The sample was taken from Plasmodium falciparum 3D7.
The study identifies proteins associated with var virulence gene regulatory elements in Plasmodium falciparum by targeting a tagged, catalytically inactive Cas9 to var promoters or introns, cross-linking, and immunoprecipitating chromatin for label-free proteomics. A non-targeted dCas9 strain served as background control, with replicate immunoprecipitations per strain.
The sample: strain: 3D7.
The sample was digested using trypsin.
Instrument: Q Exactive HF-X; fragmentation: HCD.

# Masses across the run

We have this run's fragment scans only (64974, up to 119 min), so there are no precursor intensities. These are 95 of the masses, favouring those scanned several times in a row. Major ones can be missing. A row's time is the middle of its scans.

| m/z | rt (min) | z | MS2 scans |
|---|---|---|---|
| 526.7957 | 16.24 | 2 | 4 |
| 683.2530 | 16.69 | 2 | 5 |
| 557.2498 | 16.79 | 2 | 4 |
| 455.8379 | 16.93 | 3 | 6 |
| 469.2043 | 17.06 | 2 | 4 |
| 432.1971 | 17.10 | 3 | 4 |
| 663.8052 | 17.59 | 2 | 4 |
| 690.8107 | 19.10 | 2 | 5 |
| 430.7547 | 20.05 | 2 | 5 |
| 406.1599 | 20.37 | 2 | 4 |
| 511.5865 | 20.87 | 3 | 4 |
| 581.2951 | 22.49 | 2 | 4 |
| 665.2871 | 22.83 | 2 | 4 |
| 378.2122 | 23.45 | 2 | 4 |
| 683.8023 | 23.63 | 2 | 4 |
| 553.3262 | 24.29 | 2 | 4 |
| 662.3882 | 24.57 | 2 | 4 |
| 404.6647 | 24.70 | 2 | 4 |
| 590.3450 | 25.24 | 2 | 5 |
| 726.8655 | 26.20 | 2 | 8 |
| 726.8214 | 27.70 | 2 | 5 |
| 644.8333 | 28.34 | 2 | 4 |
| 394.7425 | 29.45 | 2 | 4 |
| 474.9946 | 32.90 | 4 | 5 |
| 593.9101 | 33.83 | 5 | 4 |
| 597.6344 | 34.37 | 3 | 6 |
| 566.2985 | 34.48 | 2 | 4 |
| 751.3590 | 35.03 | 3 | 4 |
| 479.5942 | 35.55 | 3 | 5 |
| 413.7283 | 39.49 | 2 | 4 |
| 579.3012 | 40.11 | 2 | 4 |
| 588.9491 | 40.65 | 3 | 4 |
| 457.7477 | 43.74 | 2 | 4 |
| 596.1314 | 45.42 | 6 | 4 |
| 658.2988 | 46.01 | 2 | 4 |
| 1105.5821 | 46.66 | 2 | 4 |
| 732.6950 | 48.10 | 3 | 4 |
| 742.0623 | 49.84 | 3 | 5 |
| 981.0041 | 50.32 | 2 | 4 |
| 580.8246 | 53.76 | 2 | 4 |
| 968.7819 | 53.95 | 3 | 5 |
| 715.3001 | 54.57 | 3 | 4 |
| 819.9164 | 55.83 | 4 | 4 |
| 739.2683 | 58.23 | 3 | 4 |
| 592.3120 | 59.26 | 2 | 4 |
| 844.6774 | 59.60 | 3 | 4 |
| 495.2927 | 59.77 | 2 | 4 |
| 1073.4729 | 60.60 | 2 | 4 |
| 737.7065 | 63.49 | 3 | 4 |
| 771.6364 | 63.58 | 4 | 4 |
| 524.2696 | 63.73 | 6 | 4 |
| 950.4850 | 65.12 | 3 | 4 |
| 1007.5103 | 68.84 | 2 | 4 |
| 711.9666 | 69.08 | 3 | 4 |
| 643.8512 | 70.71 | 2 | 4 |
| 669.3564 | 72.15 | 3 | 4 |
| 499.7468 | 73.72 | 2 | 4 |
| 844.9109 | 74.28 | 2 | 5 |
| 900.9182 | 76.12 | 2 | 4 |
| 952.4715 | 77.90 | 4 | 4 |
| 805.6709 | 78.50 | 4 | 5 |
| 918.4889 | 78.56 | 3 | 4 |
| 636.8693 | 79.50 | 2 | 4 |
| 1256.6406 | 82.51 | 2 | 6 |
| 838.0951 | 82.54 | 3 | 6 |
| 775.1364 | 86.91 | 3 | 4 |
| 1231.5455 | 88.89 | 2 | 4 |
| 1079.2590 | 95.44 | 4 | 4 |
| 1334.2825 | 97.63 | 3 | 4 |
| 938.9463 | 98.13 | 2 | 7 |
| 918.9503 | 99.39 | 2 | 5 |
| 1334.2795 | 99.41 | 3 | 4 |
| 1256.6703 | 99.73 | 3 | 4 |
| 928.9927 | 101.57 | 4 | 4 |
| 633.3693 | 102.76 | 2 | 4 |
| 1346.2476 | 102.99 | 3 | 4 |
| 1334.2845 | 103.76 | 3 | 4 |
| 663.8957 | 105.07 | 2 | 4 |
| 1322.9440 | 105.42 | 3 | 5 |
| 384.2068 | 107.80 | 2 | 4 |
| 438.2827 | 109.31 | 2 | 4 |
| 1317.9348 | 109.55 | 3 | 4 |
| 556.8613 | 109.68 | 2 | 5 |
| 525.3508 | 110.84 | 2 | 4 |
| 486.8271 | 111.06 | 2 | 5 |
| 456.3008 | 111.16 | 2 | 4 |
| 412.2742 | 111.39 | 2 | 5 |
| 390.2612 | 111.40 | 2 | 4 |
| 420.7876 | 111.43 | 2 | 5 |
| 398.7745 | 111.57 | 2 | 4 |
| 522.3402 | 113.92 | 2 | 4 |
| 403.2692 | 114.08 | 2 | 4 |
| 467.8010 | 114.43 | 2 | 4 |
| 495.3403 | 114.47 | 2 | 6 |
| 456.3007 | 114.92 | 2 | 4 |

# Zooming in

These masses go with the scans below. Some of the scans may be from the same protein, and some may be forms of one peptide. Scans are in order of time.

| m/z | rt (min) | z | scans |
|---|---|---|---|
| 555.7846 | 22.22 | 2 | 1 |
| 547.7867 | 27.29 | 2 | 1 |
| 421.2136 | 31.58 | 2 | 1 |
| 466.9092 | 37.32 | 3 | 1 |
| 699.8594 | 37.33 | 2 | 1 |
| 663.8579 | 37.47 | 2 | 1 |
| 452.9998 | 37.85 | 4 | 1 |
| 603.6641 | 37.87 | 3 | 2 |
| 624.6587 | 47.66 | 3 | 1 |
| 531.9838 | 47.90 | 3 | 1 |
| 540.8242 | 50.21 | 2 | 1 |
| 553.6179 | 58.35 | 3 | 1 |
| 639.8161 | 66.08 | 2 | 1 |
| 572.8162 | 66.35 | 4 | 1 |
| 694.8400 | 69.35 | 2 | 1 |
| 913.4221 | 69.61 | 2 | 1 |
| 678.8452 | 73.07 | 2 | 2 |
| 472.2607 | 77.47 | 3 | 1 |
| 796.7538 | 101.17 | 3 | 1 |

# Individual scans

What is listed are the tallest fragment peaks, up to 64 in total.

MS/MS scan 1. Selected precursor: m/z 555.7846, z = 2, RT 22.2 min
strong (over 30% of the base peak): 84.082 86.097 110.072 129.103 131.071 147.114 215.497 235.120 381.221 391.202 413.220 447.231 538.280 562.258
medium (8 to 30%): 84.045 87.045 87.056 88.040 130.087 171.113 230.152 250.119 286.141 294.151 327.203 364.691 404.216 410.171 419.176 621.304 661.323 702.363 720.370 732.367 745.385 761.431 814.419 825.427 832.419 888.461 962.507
What each peak is: 147.114 = y(1) +K, 294.151 = y(2) +M(ox), 391.202 = y(3) +P, 364.691 = y(6)++ +HTV, 825.427 = y(7) +P, 413.220 = y(7)++, 171.113 = b(2) +IG, 286.141 = b(3) +D, 621.304 = b(6) +PHT, 720.370 = b(7) +V, 129.103 = y(1)-H2O, 130.087 = y(1)-NH3, 230.152 = y(2)-CH4SO, 327.203 = y(3)-CH4SO, 761.431 = y(7)-CH4SO, 381.221 = y(7)-CH4SO++, 404.216 = y(7)-H2O++, 702.363 = b(7)-H2O, 235.120 = internal-PH, 84.082 = imm K-NH3, 86.097 = imm L/I, 88.040 = imm D, 110.072 = imm H
First choice: IGDPHTVPM(ox)K
Certainty: 0.99
Not ruled out: nothing close

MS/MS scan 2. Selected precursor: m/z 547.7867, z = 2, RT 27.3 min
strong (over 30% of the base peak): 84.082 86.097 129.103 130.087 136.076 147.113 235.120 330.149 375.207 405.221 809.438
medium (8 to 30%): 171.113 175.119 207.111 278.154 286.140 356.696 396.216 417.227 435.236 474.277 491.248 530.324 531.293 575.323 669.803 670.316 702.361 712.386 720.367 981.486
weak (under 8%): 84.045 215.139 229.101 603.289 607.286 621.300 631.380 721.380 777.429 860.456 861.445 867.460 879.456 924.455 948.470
Compared with scan 1, the neutral mass is about 16.00 Da lighter. Recurring here: that scan's b(2), b(3), b(6), b(7) and y(1). Moved by the same mass, divided by the ion's charge: scan 1's y(2) to 278.154, y(3) to 375.207, y(6)++ to 356.696, y(7) to 809.438, y(7)++ to 405.221.
What each peak is: 147.113 = y(1) +K, 278.154 = y(2) +M, 375.207 = y(3) +P, 474.277 = y(4) +V, 575.323 = y(5) +T, 712.386 = y(6) +H, 356.696 = y(6)++, 809.438 = y(7) +P, 405.221 = y(7)++, 924.455 = y(8) +D, 981.486 = y(9) +G, 491.248 = y(9)++, 171.113 = b(2) +IG, 286.140 = b(3) +D, 621.300 = b(6) +PHT, 720.367 = b(7) +V, 948.470 = b(9) +PM, 129.103 = y(1)-H2O, 130.087 = y(1)-NH3, 396.216 = y(7)-H2O++, 603.289 = b(6)-H2O, 702.361 = b(7)-H2O, 229.101 = internal-PM, 235.120 = internal-PH, 435.236 = internal-PHTV, 84.082 = imm K-NH3, 86.097 = imm L/I
First choice: IGDPHTVPMK
Certainty: 0.99
Not ruled out: nothing close

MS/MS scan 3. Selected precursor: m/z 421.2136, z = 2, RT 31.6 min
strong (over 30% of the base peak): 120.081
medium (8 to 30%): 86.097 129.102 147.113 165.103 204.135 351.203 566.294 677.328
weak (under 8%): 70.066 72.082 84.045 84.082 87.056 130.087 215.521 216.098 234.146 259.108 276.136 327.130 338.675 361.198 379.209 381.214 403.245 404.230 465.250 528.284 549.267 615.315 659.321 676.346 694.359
What each peak is: 147.113 = y(1) +K, 204.135 = y(2) +G, 351.203 = y(3) +F, 465.250 = y(4) +N, 566.294 = y(5) +T, 694.359 = y(6) +Q, 276.136 = b(2) +FQ, 129.102 = y(1)-H2O, 130.087 = y(1)-NH3, 549.267 = y(5)-NH3, 676.346 = y(6)-H2O, 677.328 = y(6)-NH3, 338.675 = y(6)-H2O++, 259.108 = b(2)-NH3, 216.098 = internal-TN, 84.045 = imm Q-NH3, 84.082 = imm K-NH3, 87.056 = imm N, 120.081 = imm F
First choice: FQTNFGK
Certainty: 0.99
Not ruled out: nothing close

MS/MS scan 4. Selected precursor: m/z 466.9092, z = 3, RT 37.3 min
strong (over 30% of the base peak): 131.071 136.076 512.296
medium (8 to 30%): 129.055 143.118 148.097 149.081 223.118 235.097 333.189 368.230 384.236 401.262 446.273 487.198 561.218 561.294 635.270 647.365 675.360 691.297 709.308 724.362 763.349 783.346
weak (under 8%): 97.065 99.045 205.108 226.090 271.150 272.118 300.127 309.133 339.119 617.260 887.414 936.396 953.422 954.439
What each peak is: 333.189 = y(3) +SAR, 446.273 = y(4) +L, 561.294 = y(5) +D, 724.362 = y(6) +Y, 887.414 = y(7) +Y, 271.150 = b(2) +RN, 384.236 = b(3) +L, 512.296 = b(4) +Q, 675.360 = b(5) +Y, 647.365 = a(5), 136.076 = imm Y
First choice: RNLQYYDLSAR
Certainty: 0.99
Not ruled out: nothing close

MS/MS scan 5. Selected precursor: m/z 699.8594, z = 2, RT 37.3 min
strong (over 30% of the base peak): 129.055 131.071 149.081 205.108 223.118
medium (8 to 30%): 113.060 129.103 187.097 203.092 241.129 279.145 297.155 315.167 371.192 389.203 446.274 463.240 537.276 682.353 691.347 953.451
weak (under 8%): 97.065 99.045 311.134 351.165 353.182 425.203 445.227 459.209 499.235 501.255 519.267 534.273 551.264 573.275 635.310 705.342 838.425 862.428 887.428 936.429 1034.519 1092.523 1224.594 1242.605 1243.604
What each peak is: 446.274 = y(4), 887.428 = y(7) +YYD, 1242.605 = y(10) +NLQ, 838.425 = b(6), 953.451 = b(7) +D, 1224.594 = b(10) +LSA, 936.429 = b(7)-NH3, 691.347 = parent-NH3++, 1243.604 = y(10) M+1
First choice: RNLQYYDLSAR
Certainty: 0.90
Not ruled out: nothing close

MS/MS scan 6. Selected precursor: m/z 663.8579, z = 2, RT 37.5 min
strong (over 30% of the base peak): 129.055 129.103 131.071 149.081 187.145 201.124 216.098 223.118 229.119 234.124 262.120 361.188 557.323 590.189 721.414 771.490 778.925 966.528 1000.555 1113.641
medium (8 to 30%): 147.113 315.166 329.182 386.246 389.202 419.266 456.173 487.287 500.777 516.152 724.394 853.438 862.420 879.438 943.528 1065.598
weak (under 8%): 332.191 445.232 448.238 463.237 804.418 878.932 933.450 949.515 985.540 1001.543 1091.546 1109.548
What each peak is: 147.113 = y(1) +K, 332.191 = y(3) +NA, 724.394 = y(6) +TYK, 853.438 = y(7) +E, 966.528 = y(8) +L, 1065.598 = y(9) +V, 262.120 = b(2) +NF, 361.188 = b(3) +V, 129.103 = y(1)-H2O, 201.124 = y(2)-NH3, 315.166 = y(3)-NH3, 1091.546 = b(9)-H2O, 234.124 = a(2)
First choice: NFVLETYKNAK
Certainty: 0.99
Not ruled out: nothing close

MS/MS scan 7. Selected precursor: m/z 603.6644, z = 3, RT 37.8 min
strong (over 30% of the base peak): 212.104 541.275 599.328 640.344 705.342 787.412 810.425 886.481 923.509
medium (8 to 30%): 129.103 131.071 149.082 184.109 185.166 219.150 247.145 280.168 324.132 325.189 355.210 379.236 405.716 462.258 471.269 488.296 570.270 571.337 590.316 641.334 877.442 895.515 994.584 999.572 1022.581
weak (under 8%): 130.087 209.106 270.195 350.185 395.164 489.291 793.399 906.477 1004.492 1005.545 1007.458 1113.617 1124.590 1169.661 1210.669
What each peak is: 355.210 = y(3) +HAK, 541.275 = y(5) +GE, 640.344 = y(6) +V, 787.412 = y(7) +F, 886.481 = y(8) +V, 999.572 = y(9) +L, 1113.617 = y(10) +N, 1210.669 = y(11) +P, 270.195 = b(2) +RL, 471.269 = b(4) +SN, 599.328 = b(5) +Q, 810.425 = b(7) +PN, 405.716 = b(7)++, 923.509 = b(8) +L, 462.258 = b(8)++, 1022.581 = b(9) +V, 129.103 = y(1)-H2O, 130.087 = y(1)-NH3, 793.399 = b(7)-NH3, 906.477 = b(8)-NH3, 1005.545 = b(9)-NH3, 571.337 = a(5), 895.515 = a(8), 994.584 = a(9), 184.109 = internal-PN-CO, 209.106 = internal-HA, 212.104 = internal-PN, 219.150 = internal-VF-CO, 247.145 = internal-VF, 324.132 = internal-GEH, 325.189 = internal-PNL
First choice: RLSNQPNLVFVGEHAK
Certainty: 0.99
Not ruled out: nothing close

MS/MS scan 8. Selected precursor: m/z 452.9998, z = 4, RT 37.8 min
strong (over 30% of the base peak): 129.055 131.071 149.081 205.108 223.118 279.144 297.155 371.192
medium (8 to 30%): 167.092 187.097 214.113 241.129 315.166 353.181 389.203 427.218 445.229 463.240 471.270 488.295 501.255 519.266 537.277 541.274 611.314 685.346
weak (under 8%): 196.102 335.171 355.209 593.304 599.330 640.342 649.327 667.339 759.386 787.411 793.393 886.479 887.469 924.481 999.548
Same neutral mass as scan 7, at another charge and at about the same time. The peaks in common include scan 7's b(4), b(5), y(3), y(5), y(6), y(7) and y(8).
What each peak is: 355.209 = y(3) +HAK, 541.274 = y(5) +GE, 640.342 = y(6) +V, 787.411 = y(7) +F, 886.479 = y(8) +V, 471.270 = b(4), 599.330 = b(5) +Q, 793.393 = b(7)-NH3
First choice: RLSNQPNLVFVGEHAK
Certainty: 0.90
Not ruled out: nothing close

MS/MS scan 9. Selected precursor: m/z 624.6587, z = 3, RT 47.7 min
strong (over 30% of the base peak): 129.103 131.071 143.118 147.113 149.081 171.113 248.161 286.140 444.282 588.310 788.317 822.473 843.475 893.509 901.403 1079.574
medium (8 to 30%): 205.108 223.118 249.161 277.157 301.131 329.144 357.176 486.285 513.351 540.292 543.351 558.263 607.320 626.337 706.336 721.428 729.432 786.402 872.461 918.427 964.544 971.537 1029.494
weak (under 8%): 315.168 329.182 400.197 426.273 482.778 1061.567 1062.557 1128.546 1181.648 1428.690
What each peak is: 147.113 = y(1) +K, 248.161 = y(2) +T, 444.282 = y(4) +PV, 543.351 = y(5) +V, 729.432 = y(6) +W, 843.475 = y(7) +N, 486.285 = y(8)++ +K, 558.263 = b(6), 788.317 = b(8) +DD, 901.403 = b(9) +L, 1029.494 = b(10) +K, 1428.690 = b(13) +NWV, 129.103 = y(1)-H2O, 426.273 = y(4)-H2O, 706.336 = b(13)-NH3++, 400.197 = internal-NWV
First choice: GRGSAEDDLKNWVPVTK
Certainty: 0.99
Not ruled out: nothing close

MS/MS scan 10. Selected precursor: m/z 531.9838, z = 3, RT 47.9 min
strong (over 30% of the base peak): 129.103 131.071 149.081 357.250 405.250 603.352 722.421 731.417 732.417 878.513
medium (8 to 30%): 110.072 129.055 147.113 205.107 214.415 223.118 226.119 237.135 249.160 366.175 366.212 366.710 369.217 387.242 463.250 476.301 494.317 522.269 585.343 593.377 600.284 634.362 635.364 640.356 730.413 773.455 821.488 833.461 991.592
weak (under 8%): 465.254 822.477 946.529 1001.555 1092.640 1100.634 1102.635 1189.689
What each peak is: 147.113 = y(1) +K, 357.250 = y(3) +PL, 593.377 = y(5) +VH, 722.421 = y(6) +E, 821.488 = y(7) +V, 878.513 = y(8) +G, 991.592 = y(9) +L, 1092.640 = y(10) +T, 1189.689 = y(11) +P, 405.250 = b(3) +KYI, 603.352 = b(5) +PT, 773.455 = b(7) +LG, 1001.555 = b(9) +VE, 1100.634 = b(10) +V, 129.103 = y(1)-H2O, 476.301 = y(4)-H2O, 387.242 = b(3)-H2O, 585.343 = b(5)-H2O, 366.175 = internal-EVH, 110.072 = imm H
First choice: KYIPTLGVEVHPLK
Certainty: 0.99
Not ruled out: nothing close

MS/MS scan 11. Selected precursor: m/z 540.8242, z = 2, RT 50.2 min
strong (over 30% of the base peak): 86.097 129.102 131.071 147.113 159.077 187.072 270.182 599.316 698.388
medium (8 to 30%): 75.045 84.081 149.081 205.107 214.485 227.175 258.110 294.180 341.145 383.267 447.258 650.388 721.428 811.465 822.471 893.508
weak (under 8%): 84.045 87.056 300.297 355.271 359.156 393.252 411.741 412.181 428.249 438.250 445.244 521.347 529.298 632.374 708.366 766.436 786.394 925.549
What each peak is: 147.113 = y(1) +K, 445.244 = y(5), 599.316 = y(7) +GP, 698.388 = y(8) +V, 811.465 = y(9) +L, 270.182 = b(3) +GVL, 383.267 = b(4) +L, 521.347 = b(6)-H2O, 129.102 = a(2), 355.271 = a(4), 227.175 = internal-LL, 84.081 = imm K-NH3, 86.097 = imm L/I
First choice: GVLLVGPPGSGK
Certainty: 0.85
Not ruled out: nothing close

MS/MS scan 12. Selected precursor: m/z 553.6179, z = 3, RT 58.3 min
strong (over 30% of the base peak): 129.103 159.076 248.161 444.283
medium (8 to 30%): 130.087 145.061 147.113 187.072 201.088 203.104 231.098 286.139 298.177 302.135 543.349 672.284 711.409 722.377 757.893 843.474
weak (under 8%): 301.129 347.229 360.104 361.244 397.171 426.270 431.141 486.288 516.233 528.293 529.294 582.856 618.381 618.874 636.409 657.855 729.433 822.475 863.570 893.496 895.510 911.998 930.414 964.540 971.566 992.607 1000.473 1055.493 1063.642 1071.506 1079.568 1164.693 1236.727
Against scan 9, the neutral mass is about 213.12 Da lighter. The peaks in common include that scan's y(1), y(2), y(4), y(5), y(6), y(7) and y(8)++.
What each peak is: 147.113 = y(1) +K, 248.161 = y(2) +T, 347.229 = y(3) +V, 444.283 = y(4) +P, 543.349 = y(5) +V, 729.433 = y(6) +W, 843.474 = y(7) +N, 971.566 = y(8) +K, 486.288 = y(8)++, 657.855 = y(11)++ +DDL, 722.377 = y(12)++ +E, 757.893 = y(13)++ +A, 145.061 = b(2) +GS, 930.414 = b(9), 129.103 = y(1)-H2O, 130.087 = y(1)-NH3, 426.270 = y(4)-H2O, 159.076 = internal-SA, 201.088 = internal-AE, 298.177 = internal-PVT, 301.129 = internal-NW, 360.104 = internal-EDD, 431.141 = internal-AEDD, 528.293 = internal-KNWV
First choice: GSAEDDLKNWVPVTK
Certainty: 0.99
Not ruled out: nothing close

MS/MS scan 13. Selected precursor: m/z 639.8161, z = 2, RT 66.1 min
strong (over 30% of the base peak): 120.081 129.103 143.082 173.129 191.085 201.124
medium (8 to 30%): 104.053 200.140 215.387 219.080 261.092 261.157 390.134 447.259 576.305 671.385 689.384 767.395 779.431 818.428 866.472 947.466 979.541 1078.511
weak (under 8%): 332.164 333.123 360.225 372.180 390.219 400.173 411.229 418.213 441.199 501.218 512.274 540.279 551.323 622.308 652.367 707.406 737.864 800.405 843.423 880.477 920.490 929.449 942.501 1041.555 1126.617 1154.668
What each peak is: 261.157 = y(3) +GGK, 360.225 = y(4) +V, 447.259 = y(5) +S, 576.305 = y(6) +E, 689.384 = y(7) +I, 818.428 = y(8) +E, 947.466 = y(9) +E, 1078.511 = y(10) +M, 201.124 = b(2) +SL, 332.164 = b(3) +M, 129.103 = y(1)-H2O, 173.129 = a(2), 261.092 = internal-ME, 372.180 = internal-EEI, 390.134 = internal-MEE, 501.218 = internal-EEIE, 104.053 = imm M
First choice: SLMEEIESVGGK
Certainty: 0.99
Not ruled out: nothing close

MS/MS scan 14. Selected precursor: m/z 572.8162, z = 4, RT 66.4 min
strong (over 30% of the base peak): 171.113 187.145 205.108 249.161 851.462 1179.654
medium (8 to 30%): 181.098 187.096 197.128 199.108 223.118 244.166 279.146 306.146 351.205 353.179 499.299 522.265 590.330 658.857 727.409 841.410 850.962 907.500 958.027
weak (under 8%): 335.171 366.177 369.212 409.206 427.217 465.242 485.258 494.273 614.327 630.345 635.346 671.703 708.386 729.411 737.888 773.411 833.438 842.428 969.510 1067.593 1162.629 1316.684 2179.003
What each peak is: 351.205 = y(3) +FGK, 465.242 = y(4) +N, 841.410 = y(7) +FQT, 969.510 = y(8) +K, 485.258 = y(8)++, 1179.654 = y(10) +PL, 590.330 = y(10)++, 658.857 = y(11)++ +H, 708.386 = y(12)++ +V, 850.962 = y(15)++ +GVE, 907.500 = y(16)++ +L, 958.027 = y(17)++ +T, 1162.629 = y(10)-NH3, 249.161 = a(2), 366.177 = internal-EVH, 369.212 = internal-PTLG, 851.462 = y(15)++ M+1
First choice: YIPTLGVEVHPLKFQTNFGK
Certainty: 0.99
Not ruled out: nothing close

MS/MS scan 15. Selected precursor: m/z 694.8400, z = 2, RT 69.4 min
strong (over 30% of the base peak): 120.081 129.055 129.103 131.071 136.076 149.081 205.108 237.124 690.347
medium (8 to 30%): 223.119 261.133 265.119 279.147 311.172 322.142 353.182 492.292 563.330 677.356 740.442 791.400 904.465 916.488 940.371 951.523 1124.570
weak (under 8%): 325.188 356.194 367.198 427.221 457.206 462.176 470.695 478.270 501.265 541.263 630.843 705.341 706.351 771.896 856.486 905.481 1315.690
What each peak is: 478.270 = y(3) +LW(diox)K, 690.347 = y(5) +PD, 791.400 = y(6) +T, 1124.570 = y(9) +GYL, 265.119 = b(2) +TY, 322.142 = b(3) +G, 129.103 = y(1)-H2O, 237.124 = a(2), 427.221 = internal-LTPD, 136.076 = imm Y
First choice: TYGYLTPDLW(diox)K
Certainty: 0.90
Not ruled out: nothing close

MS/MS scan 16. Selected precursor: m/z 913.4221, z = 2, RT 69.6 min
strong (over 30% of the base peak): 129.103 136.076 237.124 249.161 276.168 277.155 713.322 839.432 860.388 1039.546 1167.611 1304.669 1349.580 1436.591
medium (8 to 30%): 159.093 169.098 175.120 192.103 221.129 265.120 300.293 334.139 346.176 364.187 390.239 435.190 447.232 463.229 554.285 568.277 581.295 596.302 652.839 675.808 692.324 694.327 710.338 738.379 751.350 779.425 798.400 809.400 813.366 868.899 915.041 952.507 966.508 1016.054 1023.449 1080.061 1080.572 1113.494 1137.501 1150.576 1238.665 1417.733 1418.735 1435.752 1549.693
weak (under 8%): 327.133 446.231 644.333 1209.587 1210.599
What each peak is: 175.120 = y(1) +R, 463.229 = y(4) +SSN, 713.322 = y(6) +SY, 860.388 = y(7) +F, 1023.449 = y(8) +Y, 1137.501 = y(9) +N, 1349.580 = y(11) +PD, 1436.591 = y(12) +S, 1549.693 = y(13) +L, 277.155 = b(2) +IY, 390.239 = b(3) +L, 249.161 = a(2), 327.133 = internal-PDN, 346.176 = internal-YLS-H2O, 364.187 = internal-YLS, 136.076 = imm Y
First choice: IYLSPDNYFSYSSNR
Certainty: 0.99
Not ruled out: nothing close

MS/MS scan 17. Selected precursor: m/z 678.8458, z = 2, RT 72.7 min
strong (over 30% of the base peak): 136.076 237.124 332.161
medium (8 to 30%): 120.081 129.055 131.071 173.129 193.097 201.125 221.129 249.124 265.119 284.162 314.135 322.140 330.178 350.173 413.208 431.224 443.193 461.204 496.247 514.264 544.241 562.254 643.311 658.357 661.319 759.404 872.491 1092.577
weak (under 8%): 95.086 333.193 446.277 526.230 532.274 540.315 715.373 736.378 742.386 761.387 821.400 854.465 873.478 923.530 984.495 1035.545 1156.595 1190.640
Against scan 15, this peptide measures about 31.99 Da lighter. Recurring here: that scan's b(2) and b(3). Shifted by that mass: scan 15's y(3) to 446.277, y(5) to 658.357, y(6) to 759.404, y(9) to 1092.577.
What each peak is: 333.193 = y(2) +WK, 446.277 = y(3) +L, 658.357 = y(5) +PD, 759.404 = y(6) +T, 872.491 = y(7) +L, 1035.545 = y(8) +Y, 1092.577 = y(9) +G, 265.119 = b(2) +TY, 322.140 = b(3) +G, 742.386 = y(6)-NH3, 237.124 = a(2), 314.135 = internal-TPD, 136.076 = imm Y
First choice: TYGYLTPDLWK
Certainty: 0.99
Not ruled out: nothing close

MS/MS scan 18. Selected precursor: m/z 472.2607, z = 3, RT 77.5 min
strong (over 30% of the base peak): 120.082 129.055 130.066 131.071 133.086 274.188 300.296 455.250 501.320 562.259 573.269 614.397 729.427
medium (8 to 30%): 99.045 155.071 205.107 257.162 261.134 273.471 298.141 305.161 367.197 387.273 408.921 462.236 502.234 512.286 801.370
What each peak is: 274.188 = y(2) +VR, 387.273 = y(3) +I, 501.320 = y(4) +N, 614.397 = y(5) +L, 729.427 = y(6) +D, 298.141 = b(3) +APE, 573.269 = b(5) +FQ, 257.162 = y(2)-NH3, 502.234 = internal-PEFQ, 120.082 = imm F
First choice: APEFQIDLNIVR
Certainty: 0.99
Not ruled out: nothing close

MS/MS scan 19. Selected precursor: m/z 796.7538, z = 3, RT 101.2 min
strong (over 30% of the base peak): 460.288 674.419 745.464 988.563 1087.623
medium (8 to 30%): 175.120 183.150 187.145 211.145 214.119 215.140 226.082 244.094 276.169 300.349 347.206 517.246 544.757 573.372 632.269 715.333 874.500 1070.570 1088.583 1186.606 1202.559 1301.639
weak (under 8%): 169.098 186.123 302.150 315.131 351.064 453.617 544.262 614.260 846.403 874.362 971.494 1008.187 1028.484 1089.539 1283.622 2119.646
What each peak is: 175.120 = y(1) +R, 276.169 = y(2) +T, 347.206 = y(3) +A, 460.288 = y(4) +L, 573.372 = y(5) +I, 674.419 = y(6) +T, 745.464 = y(7) +A, 874.500 = y(8) +E, 1087.623 = y(10) +VN, 215.140 = b(2) +LT, 846.403 = b(9), 1202.559 = b(12) +LEN, 1301.639 = b(13) +V, 1070.570 = y(10)-NH3, 1283.622 = b(13)-H2O, 187.145 = a(2), 186.123 = internal-NV-CO, 214.119 = internal-NV, 226.082 = internal-EN-H2O, 244.094 = internal-EN, 302.150 = internal-PGF, 315.131 = internal-NEA, 517.246 = internal-PGFSGA
First choice: LTPGFSGADLENVVNEATILATR
Certainty: 0.99
Not ruled out: nothing close

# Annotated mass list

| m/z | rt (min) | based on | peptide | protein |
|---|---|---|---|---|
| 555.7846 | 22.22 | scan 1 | IGDPHTVPM(ox)K | Small ribosomal subunit protein uS5 (Q8IL02) |
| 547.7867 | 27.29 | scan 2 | IGDPHTVPMK | Small ribosomal subunit protein uS5 (Q8IL02) |
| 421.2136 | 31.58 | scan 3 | FQTNFGK | GTP-binding nuclear protein Ran (P38545) |
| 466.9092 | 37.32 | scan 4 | RNLQYYDLSAR | GTP-binding nuclear protein Ran (P38545) |
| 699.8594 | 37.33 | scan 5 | RNLQYYDLSAR | GTP-binding nuclear protein Ran (P38545) |
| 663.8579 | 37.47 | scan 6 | NFVLETYKNAK | Thioredoxin-related protein, putative (Q8IDH5) |
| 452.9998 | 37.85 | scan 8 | RLSNQPNLVFVGEHAK | GTP-binding nuclear protein Ran (P38545) |
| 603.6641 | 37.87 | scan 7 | RLSNQPNLVFVGEHAK | GTP-binding nuclear protein Ran (P38545) |
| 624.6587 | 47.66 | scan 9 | GRGSAEDDLKNWVPVTK | Small ribosomal subunit protein uS5 (Q8IL02) |
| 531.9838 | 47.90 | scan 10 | KYIPTLGVEVHPLK | GTP-binding nuclear protein Ran (P38545) |
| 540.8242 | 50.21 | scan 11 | GVLLVGPPGSGK | ATP-dependent zinc metalloprotease FTSH 1 (Q8I526) |
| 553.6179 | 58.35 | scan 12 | GSAEDDLKNWVPVTK | Small ribosomal subunit protein uS5 (Q8IL02) |
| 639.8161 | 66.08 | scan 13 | SLMEEIESVGGK | Adss |
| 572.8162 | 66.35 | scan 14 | YIPTLGVEVHPLKFQTNFGK | GTP-binding nuclear protein Ran (P38545) |
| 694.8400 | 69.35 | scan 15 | TYGYLTPDLW(diox)K | Small ribosomal subunit protein uS5 (Q8IL02) |
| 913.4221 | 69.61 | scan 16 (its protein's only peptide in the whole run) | IYLSPDNYFSYSSNR | E3 ubiquitin-protein ligase, putative (Q8IJZ4) (rests on one peptide) |
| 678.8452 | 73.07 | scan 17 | TYGYLTPDLWK | Small ribosomal subunit protein uS5 (Q8IL02) |
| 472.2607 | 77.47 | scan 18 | APEFQIDLNIVR | GTP-binding nuclear protein Ran (P38545) |
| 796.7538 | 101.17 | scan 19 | LTPGFSGADLENVVNEATILATR | ATP-dependent zinc metalloprotease FTSH 1 (Q8I526) |

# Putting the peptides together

- Scans 1, 2, 9, 12, 15 and 17: 4 peptides of Small ribosomal subunit protein uS5 (PF3D7_1447000, Q8IL02). These scans cover residues 30-46, 160-169 and 233-243 of its 272 residues.
- Scans 3, 4, 5, 7, 8, 10, 14 and 18: 6 peptides of GTP-binding nuclear protein Ran (P38545). These scans cover residues 37-57, 141-151 and 166-193 of its 214 residues.
- Scans 11 and 19: 2 peptides of ATP-dependent zinc metalloprotease FTSH 1 (PF3D7_1239700, Q8I526). These scans cover residues 184-195 and 352-374 of its 880 residues.